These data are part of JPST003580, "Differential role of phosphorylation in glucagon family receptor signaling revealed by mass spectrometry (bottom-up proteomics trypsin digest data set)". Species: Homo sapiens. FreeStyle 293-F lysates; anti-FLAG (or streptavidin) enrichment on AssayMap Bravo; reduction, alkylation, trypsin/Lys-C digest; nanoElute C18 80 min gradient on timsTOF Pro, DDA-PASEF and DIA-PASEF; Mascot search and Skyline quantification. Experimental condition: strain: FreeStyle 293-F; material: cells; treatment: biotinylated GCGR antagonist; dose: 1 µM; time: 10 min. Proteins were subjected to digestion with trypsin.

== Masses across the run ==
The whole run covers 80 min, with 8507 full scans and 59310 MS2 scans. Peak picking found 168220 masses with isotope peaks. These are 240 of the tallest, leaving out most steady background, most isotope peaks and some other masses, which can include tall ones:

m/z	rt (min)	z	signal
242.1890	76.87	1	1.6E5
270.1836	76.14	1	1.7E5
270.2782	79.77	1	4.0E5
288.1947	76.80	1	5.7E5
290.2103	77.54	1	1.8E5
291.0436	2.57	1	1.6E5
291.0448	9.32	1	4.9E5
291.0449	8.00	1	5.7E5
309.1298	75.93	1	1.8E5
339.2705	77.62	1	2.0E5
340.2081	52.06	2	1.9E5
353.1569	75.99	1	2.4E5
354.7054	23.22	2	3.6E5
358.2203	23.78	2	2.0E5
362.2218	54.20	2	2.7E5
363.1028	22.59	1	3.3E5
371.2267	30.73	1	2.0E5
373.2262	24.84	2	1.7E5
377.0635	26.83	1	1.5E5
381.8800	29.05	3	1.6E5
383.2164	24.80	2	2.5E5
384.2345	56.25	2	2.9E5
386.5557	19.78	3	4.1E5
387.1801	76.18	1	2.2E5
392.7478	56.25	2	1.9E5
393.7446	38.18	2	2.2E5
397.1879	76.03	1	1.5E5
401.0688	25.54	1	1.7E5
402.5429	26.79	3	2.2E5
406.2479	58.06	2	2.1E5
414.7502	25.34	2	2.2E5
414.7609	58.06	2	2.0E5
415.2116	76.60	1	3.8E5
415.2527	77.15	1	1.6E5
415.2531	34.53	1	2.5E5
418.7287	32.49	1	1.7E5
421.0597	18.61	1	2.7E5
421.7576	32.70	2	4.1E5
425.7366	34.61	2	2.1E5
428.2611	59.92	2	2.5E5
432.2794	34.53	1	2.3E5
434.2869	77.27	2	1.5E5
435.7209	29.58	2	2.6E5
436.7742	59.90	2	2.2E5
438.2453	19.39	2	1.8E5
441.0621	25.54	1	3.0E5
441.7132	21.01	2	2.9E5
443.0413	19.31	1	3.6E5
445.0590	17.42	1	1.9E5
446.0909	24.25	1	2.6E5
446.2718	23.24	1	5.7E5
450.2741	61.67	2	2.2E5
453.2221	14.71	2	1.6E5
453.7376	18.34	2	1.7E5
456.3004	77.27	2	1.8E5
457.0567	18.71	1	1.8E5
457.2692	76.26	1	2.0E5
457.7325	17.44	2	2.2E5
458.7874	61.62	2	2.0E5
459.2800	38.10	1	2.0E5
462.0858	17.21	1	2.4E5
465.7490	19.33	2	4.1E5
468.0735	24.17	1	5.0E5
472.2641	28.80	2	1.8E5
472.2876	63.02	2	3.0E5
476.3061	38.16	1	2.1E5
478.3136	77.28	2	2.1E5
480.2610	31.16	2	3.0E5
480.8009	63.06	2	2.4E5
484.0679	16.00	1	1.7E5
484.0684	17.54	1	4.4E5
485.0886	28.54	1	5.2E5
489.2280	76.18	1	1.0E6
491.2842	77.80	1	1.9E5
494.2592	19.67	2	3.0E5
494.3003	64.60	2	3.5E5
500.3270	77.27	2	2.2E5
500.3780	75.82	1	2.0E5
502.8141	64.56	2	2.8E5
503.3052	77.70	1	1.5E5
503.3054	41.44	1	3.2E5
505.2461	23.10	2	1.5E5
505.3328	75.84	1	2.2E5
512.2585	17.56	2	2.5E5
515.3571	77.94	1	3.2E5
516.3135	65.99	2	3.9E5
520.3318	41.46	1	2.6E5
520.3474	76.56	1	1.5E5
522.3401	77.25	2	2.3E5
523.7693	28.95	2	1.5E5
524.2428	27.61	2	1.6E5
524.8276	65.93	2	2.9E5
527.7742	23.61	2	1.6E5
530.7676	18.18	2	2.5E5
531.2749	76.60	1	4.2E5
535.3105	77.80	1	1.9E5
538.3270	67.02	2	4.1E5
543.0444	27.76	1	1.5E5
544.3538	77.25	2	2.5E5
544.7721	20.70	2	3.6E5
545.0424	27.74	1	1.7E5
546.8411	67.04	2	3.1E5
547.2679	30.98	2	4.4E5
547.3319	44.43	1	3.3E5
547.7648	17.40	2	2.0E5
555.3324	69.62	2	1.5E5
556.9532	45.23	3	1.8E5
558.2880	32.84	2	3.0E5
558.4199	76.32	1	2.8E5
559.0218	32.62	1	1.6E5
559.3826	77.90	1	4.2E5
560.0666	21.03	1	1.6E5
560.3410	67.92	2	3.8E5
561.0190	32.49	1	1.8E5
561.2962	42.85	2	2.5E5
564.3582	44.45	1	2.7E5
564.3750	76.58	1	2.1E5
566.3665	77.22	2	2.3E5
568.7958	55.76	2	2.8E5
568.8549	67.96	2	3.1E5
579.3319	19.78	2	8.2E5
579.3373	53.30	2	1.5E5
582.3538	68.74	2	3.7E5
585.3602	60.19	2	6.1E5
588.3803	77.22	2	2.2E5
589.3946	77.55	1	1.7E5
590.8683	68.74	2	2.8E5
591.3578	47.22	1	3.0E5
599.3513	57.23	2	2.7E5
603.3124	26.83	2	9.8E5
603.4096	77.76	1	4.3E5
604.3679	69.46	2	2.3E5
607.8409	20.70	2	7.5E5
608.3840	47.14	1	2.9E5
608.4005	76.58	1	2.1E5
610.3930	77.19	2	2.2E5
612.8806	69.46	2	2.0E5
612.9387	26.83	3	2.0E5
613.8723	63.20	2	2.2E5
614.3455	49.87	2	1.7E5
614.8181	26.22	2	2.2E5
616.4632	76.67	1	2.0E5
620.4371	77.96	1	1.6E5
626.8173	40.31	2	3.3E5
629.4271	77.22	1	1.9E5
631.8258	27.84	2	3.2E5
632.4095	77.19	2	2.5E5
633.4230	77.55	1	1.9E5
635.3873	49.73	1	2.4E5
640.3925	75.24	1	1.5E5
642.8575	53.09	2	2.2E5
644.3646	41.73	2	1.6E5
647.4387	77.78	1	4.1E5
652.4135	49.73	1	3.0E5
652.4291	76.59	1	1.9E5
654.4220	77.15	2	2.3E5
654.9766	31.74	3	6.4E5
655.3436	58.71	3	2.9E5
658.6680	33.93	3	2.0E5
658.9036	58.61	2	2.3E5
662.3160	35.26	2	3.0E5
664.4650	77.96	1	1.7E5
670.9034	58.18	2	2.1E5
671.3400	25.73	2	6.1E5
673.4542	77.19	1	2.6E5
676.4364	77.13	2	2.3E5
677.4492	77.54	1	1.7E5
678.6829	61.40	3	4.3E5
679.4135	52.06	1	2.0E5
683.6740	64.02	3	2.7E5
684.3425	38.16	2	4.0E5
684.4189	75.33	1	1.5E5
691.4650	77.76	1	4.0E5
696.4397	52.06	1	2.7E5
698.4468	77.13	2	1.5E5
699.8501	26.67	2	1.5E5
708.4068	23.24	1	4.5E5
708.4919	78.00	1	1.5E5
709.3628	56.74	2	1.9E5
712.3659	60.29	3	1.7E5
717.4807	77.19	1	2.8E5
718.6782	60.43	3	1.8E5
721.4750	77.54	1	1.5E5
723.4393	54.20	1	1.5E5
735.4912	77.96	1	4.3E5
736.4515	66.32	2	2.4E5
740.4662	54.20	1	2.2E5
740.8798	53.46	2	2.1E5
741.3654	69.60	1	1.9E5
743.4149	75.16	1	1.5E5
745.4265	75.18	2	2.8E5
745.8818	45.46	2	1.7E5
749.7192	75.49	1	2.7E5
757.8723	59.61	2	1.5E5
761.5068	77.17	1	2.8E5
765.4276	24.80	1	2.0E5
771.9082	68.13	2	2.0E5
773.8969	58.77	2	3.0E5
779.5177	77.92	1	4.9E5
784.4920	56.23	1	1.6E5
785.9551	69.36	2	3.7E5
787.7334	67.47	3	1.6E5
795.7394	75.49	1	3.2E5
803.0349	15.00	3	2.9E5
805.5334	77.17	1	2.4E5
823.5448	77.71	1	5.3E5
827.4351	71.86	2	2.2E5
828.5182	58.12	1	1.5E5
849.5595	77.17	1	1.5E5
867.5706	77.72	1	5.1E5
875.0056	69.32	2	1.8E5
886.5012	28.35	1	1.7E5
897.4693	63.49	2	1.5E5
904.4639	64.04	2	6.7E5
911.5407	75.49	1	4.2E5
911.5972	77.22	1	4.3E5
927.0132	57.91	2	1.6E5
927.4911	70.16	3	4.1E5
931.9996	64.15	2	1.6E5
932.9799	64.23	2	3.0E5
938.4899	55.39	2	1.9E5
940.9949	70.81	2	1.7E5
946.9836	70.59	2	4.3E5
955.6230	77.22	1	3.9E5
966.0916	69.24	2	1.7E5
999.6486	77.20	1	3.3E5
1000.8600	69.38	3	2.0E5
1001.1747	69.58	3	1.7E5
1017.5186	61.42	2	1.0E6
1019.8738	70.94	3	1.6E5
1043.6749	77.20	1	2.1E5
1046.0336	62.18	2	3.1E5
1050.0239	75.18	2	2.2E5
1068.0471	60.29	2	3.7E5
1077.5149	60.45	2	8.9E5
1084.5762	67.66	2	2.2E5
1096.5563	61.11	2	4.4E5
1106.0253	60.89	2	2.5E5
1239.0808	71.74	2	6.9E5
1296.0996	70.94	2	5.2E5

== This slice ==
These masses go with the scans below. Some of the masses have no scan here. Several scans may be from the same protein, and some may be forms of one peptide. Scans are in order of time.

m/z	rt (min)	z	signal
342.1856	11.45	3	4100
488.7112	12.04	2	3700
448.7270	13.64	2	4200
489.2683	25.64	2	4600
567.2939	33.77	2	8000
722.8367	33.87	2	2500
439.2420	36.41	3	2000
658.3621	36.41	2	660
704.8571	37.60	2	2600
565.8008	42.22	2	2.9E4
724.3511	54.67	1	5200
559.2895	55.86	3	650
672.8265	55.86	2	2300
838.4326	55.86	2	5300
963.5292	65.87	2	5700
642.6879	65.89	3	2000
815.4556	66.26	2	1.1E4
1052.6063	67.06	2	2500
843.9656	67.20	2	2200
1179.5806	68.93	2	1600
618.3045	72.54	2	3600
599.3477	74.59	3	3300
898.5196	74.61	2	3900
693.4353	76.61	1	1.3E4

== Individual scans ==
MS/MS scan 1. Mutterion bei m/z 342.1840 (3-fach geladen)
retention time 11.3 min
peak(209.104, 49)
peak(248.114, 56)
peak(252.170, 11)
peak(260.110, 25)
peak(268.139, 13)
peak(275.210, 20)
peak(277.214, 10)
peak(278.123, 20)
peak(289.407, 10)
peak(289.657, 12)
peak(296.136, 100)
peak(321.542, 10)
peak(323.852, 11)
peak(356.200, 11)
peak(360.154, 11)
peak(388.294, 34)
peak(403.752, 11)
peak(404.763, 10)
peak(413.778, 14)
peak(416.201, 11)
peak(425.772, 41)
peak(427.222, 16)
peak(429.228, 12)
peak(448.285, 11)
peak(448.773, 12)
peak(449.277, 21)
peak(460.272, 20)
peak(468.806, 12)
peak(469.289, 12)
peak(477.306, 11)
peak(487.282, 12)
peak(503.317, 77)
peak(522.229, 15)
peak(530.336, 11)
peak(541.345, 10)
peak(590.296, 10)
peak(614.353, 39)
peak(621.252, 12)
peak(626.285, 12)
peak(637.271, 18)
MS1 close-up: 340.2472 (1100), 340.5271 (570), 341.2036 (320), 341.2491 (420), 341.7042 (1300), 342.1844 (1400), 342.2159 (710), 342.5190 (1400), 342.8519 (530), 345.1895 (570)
Peak assignments: 275.210: y2 +KK, 388.294: y3 +I, 503.317: y4 +D, 209.104: b2 +HA, 296.136: b3 +S, 522.229: b5 +PE, 614.353: y5-H2O, 356.200: y6-H2O++, 278.123: b3-H2O, 268.139: a3
Suggested sequence: HASPEDIKK [0.99]

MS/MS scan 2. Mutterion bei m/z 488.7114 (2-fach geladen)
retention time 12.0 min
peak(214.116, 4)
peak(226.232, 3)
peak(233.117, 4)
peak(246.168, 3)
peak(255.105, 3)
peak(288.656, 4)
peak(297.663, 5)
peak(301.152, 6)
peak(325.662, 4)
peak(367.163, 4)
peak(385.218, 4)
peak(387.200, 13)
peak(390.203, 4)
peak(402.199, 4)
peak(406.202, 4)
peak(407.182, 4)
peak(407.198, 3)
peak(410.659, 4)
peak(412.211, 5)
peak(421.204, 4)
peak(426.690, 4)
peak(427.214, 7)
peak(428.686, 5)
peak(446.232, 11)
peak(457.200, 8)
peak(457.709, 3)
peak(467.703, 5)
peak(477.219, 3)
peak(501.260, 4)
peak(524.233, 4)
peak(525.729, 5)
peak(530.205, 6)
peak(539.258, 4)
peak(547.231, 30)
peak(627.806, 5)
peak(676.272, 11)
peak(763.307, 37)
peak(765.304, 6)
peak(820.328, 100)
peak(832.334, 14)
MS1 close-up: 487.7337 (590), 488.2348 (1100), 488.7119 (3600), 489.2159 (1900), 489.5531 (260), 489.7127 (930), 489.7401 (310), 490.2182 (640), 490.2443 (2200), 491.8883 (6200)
Peak assignments: 387.200: y3 +PDR, 547.231: y4 +C(cam), 676.272: y5 +E, 763.307: y6 +S, 820.328: y7 +G, 214.116: b2 +(cam)-VG, 301.152: b3 +S, 530.205: y4-NH3
Suggested sequence: (cam)-VGSEC(cam)PDR [0.85]

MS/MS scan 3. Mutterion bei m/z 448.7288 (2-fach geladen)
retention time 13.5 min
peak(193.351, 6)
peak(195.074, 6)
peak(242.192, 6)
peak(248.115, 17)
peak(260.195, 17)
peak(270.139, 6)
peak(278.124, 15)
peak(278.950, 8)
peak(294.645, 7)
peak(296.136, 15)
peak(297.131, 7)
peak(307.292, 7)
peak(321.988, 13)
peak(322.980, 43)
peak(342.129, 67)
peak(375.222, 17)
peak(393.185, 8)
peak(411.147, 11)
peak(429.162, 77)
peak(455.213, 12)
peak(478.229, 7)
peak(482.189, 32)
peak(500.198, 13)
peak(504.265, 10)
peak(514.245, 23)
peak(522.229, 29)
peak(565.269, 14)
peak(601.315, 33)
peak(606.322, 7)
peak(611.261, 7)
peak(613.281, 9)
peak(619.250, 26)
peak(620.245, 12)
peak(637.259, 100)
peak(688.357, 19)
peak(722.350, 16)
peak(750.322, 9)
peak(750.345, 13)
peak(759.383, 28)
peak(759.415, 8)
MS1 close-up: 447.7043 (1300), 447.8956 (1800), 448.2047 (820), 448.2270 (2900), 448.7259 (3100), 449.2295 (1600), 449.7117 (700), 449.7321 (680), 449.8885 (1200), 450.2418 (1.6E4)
Compared with scan 1, this peptide measures about 128.09 Da lighter. The peaks in common include that scan's b3 and b5. Moved by the same mass: scan 1's y4 to 375.222 (y3 here).
Peak assignments: 260.195: y2 +IK, 375.222: y3 +D, 504.265: y4 +E, 601.315: y5 +P, 688.357: y6 +S, 759.383: y7 +A, 296.136: b3 +HAS, 393.185: b4 +P, 522.229: b5 +E, 637.259: b6 +D, 750.345: b7 +I, 278.124: b3-H2O, 619.250: b6-H2O, 342.129: internal PED, 429.162: internal SPED, 455.213: internal PEDI
Suggested sequence: HASPEDIK [0.99]

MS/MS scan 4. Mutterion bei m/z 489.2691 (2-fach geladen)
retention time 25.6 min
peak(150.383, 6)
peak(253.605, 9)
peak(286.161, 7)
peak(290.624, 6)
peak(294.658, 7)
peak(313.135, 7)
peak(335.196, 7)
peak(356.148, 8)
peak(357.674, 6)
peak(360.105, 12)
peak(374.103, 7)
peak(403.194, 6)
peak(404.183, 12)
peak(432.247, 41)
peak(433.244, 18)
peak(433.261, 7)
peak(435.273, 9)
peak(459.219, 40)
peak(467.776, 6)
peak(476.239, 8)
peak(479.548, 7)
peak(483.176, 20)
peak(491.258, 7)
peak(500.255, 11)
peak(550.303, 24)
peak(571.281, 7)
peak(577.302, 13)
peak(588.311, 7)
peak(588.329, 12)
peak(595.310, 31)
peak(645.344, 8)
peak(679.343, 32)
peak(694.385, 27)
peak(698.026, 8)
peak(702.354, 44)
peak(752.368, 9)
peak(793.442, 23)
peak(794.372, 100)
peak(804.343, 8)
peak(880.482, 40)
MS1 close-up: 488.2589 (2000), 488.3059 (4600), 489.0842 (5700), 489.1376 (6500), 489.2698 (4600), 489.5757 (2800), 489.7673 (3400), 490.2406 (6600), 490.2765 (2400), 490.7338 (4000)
Peak assignments: 335.196: y3 +STK, 432.247: y4 +P, 595.310: y5 +Y, 694.385: y6 +V, 793.442: y7 +V, 880.482: y8 +S, 577.302: y5-H2O
Suggested sequence: PSVVYPSTK [0.99]

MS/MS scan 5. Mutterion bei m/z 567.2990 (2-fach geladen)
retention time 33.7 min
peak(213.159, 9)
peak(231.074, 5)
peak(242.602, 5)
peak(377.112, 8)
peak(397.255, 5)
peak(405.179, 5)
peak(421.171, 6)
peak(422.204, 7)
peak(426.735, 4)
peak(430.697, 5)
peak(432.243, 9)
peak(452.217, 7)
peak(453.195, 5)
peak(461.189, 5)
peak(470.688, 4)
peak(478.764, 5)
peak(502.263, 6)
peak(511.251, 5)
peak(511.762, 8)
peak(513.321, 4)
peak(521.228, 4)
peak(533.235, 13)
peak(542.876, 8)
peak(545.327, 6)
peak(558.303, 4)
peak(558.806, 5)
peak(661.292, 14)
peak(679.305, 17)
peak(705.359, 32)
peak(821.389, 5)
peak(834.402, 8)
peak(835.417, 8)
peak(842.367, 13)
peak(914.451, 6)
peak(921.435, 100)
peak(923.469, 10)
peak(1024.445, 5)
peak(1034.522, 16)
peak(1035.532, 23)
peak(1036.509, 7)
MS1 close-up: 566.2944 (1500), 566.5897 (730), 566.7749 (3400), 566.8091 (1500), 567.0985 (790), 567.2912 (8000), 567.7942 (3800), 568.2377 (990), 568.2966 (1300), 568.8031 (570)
Peak assignments: 432.243: y4, 545.327: y5 +I, 705.359: y6 +C(cam), 834.402: y7 +E, 921.435: y8 +S, 1034.522: y9 +L, 213.159: b2 +VL, 452.217: y8-H2O++, 377.112: internal SEC(cam)
Suggested sequence: VLSEC(cam)IEGVK [0.99]

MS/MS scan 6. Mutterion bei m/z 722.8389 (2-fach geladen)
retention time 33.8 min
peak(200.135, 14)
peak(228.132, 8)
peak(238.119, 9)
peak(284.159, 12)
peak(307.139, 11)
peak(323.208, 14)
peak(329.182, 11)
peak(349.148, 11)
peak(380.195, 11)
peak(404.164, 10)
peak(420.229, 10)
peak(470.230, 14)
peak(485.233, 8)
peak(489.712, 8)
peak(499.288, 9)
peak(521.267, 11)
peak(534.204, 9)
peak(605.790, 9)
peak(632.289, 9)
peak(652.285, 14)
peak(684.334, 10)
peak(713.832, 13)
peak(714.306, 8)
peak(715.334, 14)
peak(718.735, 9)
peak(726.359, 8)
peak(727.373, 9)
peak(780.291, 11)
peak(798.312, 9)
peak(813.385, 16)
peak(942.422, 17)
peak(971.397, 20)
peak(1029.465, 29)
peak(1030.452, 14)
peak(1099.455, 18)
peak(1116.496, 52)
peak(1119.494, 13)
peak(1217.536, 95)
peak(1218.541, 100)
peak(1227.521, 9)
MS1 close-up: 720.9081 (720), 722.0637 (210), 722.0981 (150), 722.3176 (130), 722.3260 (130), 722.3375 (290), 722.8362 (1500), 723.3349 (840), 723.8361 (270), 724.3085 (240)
Peak assignments: 307.139: y2 +C(cam)K, 420.229: y3 +L, 521.267: y4 +T, 684.334: y5 +Y, 813.385: y6 +E, 942.422: y7 +E, 1029.465: y8 +S, 1116.496: y9 +S, 1217.536: y10 +T, 228.132: b2 +(cam)-GI, 329.182: b3 +T, 632.289: b6 +SSE, 1099.455: y9-NH3, 485.233: b5-H2O, 713.832: prec-H2O++, 1218.541: y10 iso1
Suggested sequence: (cam)-GITSSEEYTLC(cam)K [0.70]

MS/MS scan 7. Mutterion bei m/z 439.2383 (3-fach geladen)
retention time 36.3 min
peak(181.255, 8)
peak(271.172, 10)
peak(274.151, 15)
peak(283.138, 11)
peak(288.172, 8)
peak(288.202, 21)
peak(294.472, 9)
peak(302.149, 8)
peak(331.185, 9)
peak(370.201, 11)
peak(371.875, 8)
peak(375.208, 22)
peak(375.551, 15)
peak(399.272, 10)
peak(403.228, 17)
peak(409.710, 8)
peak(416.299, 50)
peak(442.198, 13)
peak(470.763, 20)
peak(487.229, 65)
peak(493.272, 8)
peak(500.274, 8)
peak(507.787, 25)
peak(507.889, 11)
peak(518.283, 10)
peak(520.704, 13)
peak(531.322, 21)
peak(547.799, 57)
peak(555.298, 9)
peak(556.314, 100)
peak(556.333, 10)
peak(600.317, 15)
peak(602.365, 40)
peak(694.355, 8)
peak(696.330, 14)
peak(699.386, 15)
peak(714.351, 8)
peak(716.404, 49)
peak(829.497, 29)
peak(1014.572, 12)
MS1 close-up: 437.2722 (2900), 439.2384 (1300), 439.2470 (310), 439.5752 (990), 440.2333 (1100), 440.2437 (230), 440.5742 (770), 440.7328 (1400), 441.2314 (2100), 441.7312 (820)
Peak assignments: 416.299: y3 +LRK, 531.322: y4 +D, 602.365: y5 +A, 716.404: y6 +N, 829.497: y7 +L, 1014.572: y9 +GQ, 507.787: y9++, 556.314: y10++ +P, 302.149: b2 +(cam)-FP, 487.229: b4 +GQ, 600.317: b5 +L, 714.351: b6 +N, 399.272: y3-NH3, 699.386: y6-NH3, 470.763: y8-NH3++, 547.799: y10-NH3++, 274.151: a2, 283.138: internal PGQ
Suggested sequence: (cam)-FPGQLNADLRK [0.90]

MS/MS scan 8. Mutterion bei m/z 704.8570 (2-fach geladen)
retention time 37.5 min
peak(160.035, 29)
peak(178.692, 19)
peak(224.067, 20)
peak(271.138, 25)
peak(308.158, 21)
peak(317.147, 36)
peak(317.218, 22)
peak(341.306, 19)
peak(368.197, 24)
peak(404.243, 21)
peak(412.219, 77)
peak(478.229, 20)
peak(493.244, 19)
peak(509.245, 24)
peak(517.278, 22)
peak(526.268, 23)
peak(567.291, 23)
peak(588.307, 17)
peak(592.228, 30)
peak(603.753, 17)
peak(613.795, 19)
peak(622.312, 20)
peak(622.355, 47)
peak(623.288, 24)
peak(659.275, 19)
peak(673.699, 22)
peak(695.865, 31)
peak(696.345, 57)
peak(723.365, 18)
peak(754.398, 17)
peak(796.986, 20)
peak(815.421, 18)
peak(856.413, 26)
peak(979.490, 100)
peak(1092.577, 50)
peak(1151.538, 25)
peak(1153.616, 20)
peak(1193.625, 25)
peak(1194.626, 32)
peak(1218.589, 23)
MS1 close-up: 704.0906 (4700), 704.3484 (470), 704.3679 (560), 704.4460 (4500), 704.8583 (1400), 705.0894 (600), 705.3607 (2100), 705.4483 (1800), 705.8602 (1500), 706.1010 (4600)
Peak assignments: 317.218: y3 +GIK, 404.243: y4 +S, 622.355: y6 +AF, 979.490: y9 +NNE, 1092.577: y10 +I, 1193.625: y11 +T, 317.147: b3 +SQT, 588.307: y11-H2O++, 412.219: b4-H2O, 526.268: b5-H2O, 695.865: prec-H2O++, 696.345: prec-NH3++, 1194.626: y11 iso1
Suggested sequence: SQTINNEAFSGIK [0.99]

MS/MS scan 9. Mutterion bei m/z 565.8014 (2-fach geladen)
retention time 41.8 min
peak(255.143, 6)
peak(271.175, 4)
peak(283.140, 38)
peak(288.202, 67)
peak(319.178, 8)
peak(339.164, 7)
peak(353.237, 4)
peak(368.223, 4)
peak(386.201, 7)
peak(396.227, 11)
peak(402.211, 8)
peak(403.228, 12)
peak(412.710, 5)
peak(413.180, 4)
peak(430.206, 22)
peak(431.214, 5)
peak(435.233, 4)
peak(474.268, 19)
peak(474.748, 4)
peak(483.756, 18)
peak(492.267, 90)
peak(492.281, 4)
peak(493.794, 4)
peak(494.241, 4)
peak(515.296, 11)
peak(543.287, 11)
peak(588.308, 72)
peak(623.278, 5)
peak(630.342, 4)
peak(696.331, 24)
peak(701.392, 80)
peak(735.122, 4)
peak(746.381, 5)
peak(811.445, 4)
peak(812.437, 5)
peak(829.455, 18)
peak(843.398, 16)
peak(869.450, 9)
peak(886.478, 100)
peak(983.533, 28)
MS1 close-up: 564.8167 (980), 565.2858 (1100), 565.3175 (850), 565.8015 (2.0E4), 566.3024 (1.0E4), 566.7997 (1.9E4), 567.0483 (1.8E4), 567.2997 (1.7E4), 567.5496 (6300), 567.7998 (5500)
Peak assignments: 288.202: y2 +LR, 403.228: y3 +D, 474.268: y4 +A, 588.308: y5 +N, 701.392: y6 +L, 829.455: y7 +Q, 886.478: y8 +G, 983.533: y9 +P, 492.267: y9++, 430.206: b4, 543.287: b5 +L, 843.398: b8 +NAD, 271.175: y2-NH3, 386.201: y3-NH3, 811.445: y7-H2O, 812.437: y7-NH3, 869.450: y8-NH3, 435.233: y8-NH3++, 483.756: y9-NH3++, 413.180: b4-NH3, 402.211: a4, 515.296: a5, 283.140: internal PGQ
Suggested sequence: FPGQLNADLR [0.99]

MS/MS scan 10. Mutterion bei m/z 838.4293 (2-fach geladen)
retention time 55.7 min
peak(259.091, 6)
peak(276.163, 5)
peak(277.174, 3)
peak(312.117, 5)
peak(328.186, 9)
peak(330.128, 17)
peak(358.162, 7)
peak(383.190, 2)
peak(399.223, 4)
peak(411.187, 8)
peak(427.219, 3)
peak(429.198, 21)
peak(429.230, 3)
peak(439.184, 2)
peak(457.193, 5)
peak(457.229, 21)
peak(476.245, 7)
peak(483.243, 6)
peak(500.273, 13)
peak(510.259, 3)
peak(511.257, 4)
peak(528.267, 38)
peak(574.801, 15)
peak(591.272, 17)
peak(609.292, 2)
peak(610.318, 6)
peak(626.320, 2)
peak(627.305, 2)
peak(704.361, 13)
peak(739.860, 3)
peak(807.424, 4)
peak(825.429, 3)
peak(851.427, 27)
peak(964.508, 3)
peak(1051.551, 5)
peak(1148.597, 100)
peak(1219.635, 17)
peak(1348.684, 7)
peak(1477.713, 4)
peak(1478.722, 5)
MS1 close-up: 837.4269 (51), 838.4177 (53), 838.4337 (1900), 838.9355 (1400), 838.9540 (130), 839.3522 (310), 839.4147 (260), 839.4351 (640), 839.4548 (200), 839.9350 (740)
Peak assignments: 276.163: y2 +TR, 476.245: y4 +AE, 591.272: y5 +D, 704.361: y6 +L, 851.427: y7 +F, 964.508: y8 +I, 1051.551: y9 +S, 1148.597: y10 +P, 574.801: y10++, 1219.635: y11 +A, 610.318: y11++, 1348.684: y12 +E, 1477.713: y13 +E, 328.186: b3 +VVE, 457.229: b4 +E, 528.267: b5 +A, 825.429: b8 +PSI, 510.259: b5-H2O, 807.424: b8-H2O, 500.273: a5, 259.091: internal EE, 312.117: internal EEA-H2O, 330.128: internal EEA, 358.162: internal VEE, 429.198: internal VEEA, 1478.722: y13 iso1
Suggested sequence: VVEEAPSIFLDAETR [0.99]

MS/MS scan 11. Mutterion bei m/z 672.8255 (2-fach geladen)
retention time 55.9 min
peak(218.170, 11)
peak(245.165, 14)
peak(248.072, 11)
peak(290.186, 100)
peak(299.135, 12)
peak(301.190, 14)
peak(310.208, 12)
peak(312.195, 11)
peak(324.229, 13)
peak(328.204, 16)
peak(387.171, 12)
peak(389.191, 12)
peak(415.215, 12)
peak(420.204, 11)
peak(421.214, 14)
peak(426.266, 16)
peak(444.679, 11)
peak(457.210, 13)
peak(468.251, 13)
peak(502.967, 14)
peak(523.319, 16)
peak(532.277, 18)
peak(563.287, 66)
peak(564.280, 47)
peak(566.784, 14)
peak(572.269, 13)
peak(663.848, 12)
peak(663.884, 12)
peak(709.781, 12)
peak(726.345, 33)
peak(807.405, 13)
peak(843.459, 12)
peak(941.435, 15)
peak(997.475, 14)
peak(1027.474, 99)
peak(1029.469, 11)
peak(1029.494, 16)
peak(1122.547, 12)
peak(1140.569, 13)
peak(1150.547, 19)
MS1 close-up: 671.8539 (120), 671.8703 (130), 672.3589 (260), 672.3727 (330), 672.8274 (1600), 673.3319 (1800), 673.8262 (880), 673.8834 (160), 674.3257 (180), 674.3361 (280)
Peak assignments: 563.287: y5, 726.345: y6 +Y, 1027.474: y9 +SDV, 1140.569: y10 +L, 807.405: y7-H2O, 1122.547: y10-H2O, 290.186: a2
Suggested sequence: (cam)-FLSDVYPDGFK [0.40]

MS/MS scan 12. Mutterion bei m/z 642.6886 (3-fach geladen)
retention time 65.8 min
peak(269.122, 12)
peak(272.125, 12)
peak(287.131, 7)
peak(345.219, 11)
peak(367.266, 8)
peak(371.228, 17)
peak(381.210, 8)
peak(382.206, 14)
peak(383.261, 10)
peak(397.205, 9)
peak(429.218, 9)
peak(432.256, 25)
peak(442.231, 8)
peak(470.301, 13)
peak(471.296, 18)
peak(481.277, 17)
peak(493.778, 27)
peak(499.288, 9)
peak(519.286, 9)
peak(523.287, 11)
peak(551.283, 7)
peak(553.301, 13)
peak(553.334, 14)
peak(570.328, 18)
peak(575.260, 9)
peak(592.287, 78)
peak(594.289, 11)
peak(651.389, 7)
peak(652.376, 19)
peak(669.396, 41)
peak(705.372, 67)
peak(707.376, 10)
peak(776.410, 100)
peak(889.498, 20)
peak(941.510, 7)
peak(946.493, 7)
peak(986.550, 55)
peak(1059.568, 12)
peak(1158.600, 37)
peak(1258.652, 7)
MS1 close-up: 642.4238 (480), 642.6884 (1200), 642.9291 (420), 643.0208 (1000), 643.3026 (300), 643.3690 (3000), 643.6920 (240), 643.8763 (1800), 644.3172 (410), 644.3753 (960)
Peak assignments: 345.219: y3 +IGR, 432.256: y4 +S, 592.287: y5 +C(cam), 705.372: y6 +L, 776.410: y7 +A, 889.498: y8 +I, 986.550: y9 +P, 493.778: y9++, 551.283: y10++ +D, 1158.600: y11 +G, 287.131: b3 +AQS, 499.288: b5 +LV, 570.328: b6 +A, 669.396: b7 +V, 575.260: y5-NH3, 269.122: b3-H2O, 382.206: b4-H2O, 481.277: b5-H2O, 553.301: b6-NH3, 651.389: b7-H2O, 652.376: b7-NH3, 471.296: a5, 272.125: internal VGD, 371.228: internal SLVA
Suggested sequence: AQSLVAVVGDPIALC(cam)SIGR [0.99]

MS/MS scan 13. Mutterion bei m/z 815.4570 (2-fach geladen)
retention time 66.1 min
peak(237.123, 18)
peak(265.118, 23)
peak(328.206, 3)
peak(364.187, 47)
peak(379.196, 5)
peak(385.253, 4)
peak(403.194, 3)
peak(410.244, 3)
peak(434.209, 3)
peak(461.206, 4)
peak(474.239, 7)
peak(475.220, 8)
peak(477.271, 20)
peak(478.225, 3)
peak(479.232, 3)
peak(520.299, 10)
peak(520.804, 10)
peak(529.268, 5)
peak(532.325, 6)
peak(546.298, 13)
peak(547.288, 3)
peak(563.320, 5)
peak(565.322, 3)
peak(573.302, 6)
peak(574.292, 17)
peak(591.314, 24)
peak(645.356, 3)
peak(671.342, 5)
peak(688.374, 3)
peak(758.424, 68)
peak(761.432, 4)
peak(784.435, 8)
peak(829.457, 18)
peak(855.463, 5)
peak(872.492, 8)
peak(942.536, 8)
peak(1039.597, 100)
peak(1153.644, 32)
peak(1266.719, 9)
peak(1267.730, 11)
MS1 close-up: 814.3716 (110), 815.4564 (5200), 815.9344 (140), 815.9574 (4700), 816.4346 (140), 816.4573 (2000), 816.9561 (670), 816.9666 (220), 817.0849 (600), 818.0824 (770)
Peak assignments: 385.253: y3 +IPR, 532.325: y4 +F, 758.424: y6 +PE, 829.457: y7 +A, 942.536: y8 +L, 1039.597: y9 +P, 520.299: y9++, 1153.644: y10 +N, 1266.719: y11 +L, 265.118: b2 +TY, 364.187: b3 +V, 477.271: b4 +L, 591.314: b5 +N, 688.374: b6 +P, 872.492: b8 +LA, 573.302: b5-H2O, 574.292: b5-NH3, 671.342: b6-NH3, 784.435: b7-NH3, 855.463: b8-NH3, 237.123: a2, 563.320: a5, 520.804: y9++ iso1, 1267.730: y11 iso1
Suggested sequence: TYVLNPLAPEFIPR [0.99]

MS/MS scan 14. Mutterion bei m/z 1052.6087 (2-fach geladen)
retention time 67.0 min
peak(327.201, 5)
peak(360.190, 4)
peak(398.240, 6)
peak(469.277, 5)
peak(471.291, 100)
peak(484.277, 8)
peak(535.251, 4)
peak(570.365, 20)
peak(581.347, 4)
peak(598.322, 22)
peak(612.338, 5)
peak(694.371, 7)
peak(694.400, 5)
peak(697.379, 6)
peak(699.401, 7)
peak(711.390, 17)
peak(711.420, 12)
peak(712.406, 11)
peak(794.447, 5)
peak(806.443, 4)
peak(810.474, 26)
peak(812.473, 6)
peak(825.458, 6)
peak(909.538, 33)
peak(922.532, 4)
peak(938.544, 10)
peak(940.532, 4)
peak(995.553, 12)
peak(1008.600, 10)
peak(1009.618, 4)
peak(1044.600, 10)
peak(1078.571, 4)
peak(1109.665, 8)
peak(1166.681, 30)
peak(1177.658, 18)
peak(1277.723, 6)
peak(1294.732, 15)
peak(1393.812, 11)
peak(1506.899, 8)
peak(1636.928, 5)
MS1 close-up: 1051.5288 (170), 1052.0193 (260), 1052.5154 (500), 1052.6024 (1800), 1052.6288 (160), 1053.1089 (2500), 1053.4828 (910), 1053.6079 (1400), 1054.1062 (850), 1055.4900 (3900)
Peak assignments: 471.291: y4, 570.365: y5 +V, 699.401: y6 +E, 812.473: y7 +L, 909.538: y8 +P, 1008.600: y9 +V, 1109.665: y10 +T, 1166.681: y11 +G, 1294.732: y12 +Q, 1393.812: y13 +V, 1506.899: y14 +L, 327.201: b3 +LNV, 398.240: b4 +A, 469.277: b5 +A, 598.322: b6 +E, 711.390: b7 +L, 810.474: b8 +V, 938.544: b9 +Q, 995.553: b10 +G, 1277.723: y12-NH3, 694.371: b7-NH3, 1078.571: b11-H2O, 1177.658: b12-H2O
Suggested sequence: LNVAAELVQGTVPLEVPQVK [0.99]

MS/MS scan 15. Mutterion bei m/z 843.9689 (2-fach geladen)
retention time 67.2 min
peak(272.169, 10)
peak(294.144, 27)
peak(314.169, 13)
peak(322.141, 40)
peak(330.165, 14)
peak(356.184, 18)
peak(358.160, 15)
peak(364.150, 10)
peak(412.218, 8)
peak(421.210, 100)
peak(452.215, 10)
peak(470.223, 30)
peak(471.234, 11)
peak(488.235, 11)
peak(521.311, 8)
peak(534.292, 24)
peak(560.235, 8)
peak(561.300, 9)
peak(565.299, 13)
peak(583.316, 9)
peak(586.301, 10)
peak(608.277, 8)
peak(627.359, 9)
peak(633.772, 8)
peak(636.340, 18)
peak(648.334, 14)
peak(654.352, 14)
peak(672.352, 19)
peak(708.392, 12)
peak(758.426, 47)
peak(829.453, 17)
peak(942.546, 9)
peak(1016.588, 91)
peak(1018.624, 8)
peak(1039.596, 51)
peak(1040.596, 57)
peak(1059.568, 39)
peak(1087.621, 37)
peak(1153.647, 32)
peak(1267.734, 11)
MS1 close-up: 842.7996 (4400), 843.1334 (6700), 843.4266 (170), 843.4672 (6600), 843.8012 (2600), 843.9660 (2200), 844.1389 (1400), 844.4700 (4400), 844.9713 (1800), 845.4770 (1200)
Compared with scan 13, the neutral mass is about 57.02 Da heavier. The peaks in common include scan 13's y6, y7, y8, y9 and y10. Moved by the same mass: that scan's b2 to 322.141, b3 to 421.210, b4 to 534.292, b5 to 648.334.
Peak assignments: 272.169: y2 +PR, 758.426: y6, 829.453: y7 +A, 942.546: y8 +L, 1039.596: y9 +P, 1153.647: y10 +N, 322.141: b2 +(cam)-TY, 421.210: b3 +V, 534.292: b4 +L, 648.334: b5 +N, 294.144: a2, 1040.596: y9 iso1
Suggested sequence: (cam)-TYVLNPLAPEFIPR [0.70]

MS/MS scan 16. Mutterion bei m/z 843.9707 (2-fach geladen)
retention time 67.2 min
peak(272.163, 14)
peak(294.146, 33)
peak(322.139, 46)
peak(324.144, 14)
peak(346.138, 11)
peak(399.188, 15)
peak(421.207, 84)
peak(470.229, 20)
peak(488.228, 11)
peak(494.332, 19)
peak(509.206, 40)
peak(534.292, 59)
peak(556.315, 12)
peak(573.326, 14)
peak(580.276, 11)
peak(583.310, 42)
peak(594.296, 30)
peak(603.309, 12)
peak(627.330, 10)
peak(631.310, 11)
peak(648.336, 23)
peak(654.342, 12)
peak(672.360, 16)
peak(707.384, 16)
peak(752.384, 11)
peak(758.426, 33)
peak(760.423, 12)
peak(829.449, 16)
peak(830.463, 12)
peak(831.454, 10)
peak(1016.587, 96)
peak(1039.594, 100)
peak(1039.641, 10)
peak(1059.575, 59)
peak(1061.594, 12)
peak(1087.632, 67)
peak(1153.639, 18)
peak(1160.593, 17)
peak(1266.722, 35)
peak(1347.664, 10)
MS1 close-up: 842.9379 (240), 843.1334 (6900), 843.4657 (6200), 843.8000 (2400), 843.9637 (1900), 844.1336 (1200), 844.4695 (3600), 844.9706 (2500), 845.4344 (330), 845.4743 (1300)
Peak assignments: 758.426: y6, 829.449: y7 +A, 1039.594: y9 +PL, 1153.639: y10 +N, 1266.722: y11 +L, 322.139: b2 +(cam)-TY, 421.207: b3 +V, 534.292: b4 +L, 648.336: b5 +N, 631.310: b5-NH3, 294.146: a2
Suggested sequence: (cam)-TYVLNPLAPEFIPR [0.40]

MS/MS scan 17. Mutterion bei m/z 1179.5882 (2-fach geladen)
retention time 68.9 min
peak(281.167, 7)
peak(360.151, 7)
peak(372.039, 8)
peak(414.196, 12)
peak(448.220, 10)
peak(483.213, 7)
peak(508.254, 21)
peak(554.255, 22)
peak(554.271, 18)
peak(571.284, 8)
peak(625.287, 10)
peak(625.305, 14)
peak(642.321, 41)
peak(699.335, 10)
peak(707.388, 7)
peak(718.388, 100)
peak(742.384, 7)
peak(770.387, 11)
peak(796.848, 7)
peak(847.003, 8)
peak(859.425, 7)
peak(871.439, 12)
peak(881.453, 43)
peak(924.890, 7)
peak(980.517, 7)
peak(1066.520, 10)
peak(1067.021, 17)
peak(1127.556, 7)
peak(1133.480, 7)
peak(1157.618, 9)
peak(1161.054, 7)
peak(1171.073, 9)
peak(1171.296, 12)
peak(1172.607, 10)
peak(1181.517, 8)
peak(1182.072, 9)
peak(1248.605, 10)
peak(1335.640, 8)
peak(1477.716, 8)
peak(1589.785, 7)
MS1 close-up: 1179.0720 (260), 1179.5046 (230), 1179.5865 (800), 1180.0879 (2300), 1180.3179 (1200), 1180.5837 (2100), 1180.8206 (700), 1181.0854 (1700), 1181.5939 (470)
Peak assignments: 508.254: y4, 718.388: y6 +PL, 881.453: y7 +Y, 980.517: y8 +V, 571.284: b7, 642.321: b8 +A, 699.335: b9 +G, 770.387: b10 +A, 871.439: b11 +T, 1477.716: b16, 483.213: b6-NH3, 554.255: b7-NH3, 625.287: b8-NH3, 742.384: a10, 1171.073: prec-NH3++
Suggested sequence: NLASGGAAGATSLC(cam)FVYPLDFAR [0.90]

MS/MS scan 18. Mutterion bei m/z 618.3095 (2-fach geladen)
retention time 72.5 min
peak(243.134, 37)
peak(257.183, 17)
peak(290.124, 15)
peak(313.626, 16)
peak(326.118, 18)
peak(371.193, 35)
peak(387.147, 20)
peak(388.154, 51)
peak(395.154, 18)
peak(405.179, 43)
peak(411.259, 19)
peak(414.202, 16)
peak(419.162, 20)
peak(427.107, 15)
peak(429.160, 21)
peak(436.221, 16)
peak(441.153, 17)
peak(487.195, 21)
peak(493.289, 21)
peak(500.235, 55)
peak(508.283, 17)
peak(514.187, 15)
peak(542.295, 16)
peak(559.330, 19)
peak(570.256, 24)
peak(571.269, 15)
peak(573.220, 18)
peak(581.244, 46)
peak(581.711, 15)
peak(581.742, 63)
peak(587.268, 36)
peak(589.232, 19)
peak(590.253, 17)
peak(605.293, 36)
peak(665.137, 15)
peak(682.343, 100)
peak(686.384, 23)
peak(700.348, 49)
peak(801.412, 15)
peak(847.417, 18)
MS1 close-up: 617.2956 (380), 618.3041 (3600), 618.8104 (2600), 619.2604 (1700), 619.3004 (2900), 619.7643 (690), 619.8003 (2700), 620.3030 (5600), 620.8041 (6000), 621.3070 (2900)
Peak assignments: 387.147: b4, 500.235: b5 +L, 587.268: b6 +S, 700.348: b7 +L, 847.417: b8 +F, 243.134: y2-H2O, 371.193: y3-H2O, 682.343: b7-H2O, 405.179: internal FQE, 411.259: internal PLSL, 686.384: internal PLSLFQ
Suggested sequence: SSDPLSLFQEL [0.99]

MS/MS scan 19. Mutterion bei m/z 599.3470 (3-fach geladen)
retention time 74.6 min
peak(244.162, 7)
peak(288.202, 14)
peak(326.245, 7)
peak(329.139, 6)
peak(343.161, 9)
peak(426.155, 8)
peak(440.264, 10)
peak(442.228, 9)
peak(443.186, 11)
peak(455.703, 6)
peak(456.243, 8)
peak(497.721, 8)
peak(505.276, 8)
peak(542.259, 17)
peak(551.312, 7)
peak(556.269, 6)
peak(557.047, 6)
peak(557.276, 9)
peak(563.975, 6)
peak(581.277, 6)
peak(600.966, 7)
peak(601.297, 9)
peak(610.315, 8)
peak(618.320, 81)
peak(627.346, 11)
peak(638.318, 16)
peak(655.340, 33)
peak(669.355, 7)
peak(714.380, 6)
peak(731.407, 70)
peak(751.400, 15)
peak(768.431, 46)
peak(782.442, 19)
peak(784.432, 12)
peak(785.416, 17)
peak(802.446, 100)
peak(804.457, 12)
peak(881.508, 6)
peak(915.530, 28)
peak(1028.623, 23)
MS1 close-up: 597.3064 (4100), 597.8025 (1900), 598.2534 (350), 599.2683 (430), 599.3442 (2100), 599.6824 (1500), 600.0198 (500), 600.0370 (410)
Peak assignments: 288.202: y2 +LR, 618.320: y5 +NTD, 731.407: y6 +L, 802.446: y7 +A, 915.530: y8 +I, 1028.623: y9 +L, 542.259: b5, 655.340: b6 +I, 768.431: b7 +I, 881.508: b8 +L, 601.297: y5-NH3, 714.380: y6-NH3, 784.432: y7-H2O, 785.416: y7-NH3, 638.318: b6-NH3, 751.400: b7-NH3, 627.346: a6, 343.161: internal NDI, 442.228: internal VNDI
Suggested sequence: VNVNDIILIALNTDLR [0.99]

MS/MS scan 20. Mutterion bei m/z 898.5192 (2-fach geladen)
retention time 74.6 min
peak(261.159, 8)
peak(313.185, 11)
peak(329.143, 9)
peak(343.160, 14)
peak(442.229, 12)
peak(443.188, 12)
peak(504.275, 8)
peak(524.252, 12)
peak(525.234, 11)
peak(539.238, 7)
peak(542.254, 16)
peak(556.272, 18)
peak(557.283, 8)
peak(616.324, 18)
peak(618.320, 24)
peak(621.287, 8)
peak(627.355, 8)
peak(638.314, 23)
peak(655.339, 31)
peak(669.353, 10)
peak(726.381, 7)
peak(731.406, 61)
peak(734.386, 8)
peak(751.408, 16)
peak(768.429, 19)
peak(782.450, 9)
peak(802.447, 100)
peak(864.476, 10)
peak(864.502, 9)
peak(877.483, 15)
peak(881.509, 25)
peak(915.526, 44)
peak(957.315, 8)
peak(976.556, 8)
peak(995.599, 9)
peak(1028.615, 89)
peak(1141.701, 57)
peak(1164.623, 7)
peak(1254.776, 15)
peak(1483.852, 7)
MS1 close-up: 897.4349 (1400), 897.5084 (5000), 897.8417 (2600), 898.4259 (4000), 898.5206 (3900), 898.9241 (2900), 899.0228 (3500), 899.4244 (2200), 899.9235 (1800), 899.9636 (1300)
Same neutral mass as scan 19, at another charge and at about the same time. The peaks in common include scan 19's b6, b7, b8, y5, y6, y7, y8 and y9.
Peak assignments: 504.275: y4, 618.320: y5 +N, 731.406: y6 +L, 802.447: y7 +A, 915.526: y8 +I, 1028.615: y9 +L, 1141.701: y10 +I, 1254.776: y11 +I, 1483.852: y13 +ND, 313.185: b3 +VNV, 542.254: b5 +ND, 655.339: b6 +I, 768.429: b7 +I, 881.509: b8 +L, 524.252: b5-H2O, 525.234: b5-NH3, 638.314: b6-NH3, 751.408: b7-NH3, 864.476: b8-NH3, 329.143: internal VND, 343.160: internal NDI, 442.229: internal VNDI, 443.188: internal NVND
Suggested sequence: VNVNDIILIALNTDLR [0.99]

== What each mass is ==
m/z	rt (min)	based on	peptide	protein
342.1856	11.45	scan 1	HASPEDIKK	DNAJB6
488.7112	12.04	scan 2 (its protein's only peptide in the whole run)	(cam)-VGSEC(cam)PDR	PABPC4 (rests on one peptide)
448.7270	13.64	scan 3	HASPEDIK	DNAJB6
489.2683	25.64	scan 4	PSVVYPSTK	HELZ
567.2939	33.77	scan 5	VLSEC(cam)IEGVK	HELZ
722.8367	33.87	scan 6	(cam)-GITSSEEYTLC(cam)K (uncertain)	HELZ, if the peptide is right
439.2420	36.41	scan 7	(cam)-FPGQLNADLRK	TUBB (or a close relative)
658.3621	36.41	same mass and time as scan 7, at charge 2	(cam)-FPGQLNADLRK	TUBB (or a close relative)
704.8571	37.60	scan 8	SQTINNEAFSGIK	TDRD3 (or a close relative)
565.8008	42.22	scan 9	FPGQLNADLR	TUBB (or a close relative)
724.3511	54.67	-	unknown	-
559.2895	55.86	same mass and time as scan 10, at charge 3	VVEEAPSIFLDAETR	PCCA
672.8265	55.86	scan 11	(cam)-FLSDVYPDGFK (only a guess)	PCCA, if the peptide is right
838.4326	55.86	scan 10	VVEEAPSIFLDAETR	PCCA
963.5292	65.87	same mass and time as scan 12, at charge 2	AQSLVAVVGDPIALC(cam)SIGR	HELZ
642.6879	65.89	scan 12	AQSLVAVVGDPIALC(cam)SIGR	HELZ
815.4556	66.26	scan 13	TYVLNPLAPEFIPR	HELZ
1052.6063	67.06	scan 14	LNVAAELVQGTVPLEVPQVK	AVEN
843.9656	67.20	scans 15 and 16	(cam)-TYVLNPLAPEFIPR (uncertain)	HELZ, if the peptide is right
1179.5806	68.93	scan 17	NLASGGAAGATSLC(cam)FVYPLDFAR	SLC25A5 (or a close relative)
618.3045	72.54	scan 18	SSDPLSLFQEL	HELZ
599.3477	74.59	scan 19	VNVNDIILIALNTDLR	TDRD3
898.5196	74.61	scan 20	VNVNDIILIALNTDLR	TDRD3
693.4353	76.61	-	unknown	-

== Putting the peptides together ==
- Scans 1 and 3: 2 peptides of DnaJ homolog subfamily B member 6 (DNAJB6, O75190). These scans cover residues 13-21 of its 326 residues.
- Scans 4, 5, 12, 13 and 18: 5 peptides of Probable helicase with zinc finger domain (HELZ, P42694). These scans cover residues 252-261, 1041-1059, 1097-1110, 1322-1330 and 1916-1926 of its 1942 residues. Scans 6, 15 and 16 may belong here too.
- Scans 7 and 9: 2 peptides of Tubulin beta chain (TUBB, P07437). These scans cover residues 242-252 of its 444 residues. Each could also come from a close relative.
- Scans 8, 19 and 20: 2 peptides of Isoform 3 of Tudor domain-containing protein 3 (TDRD3, Q9H7E2-3). These scans cover residues 31-46 and 551-563 of its 744 residues. 1 of the peptides could also come from a close relative.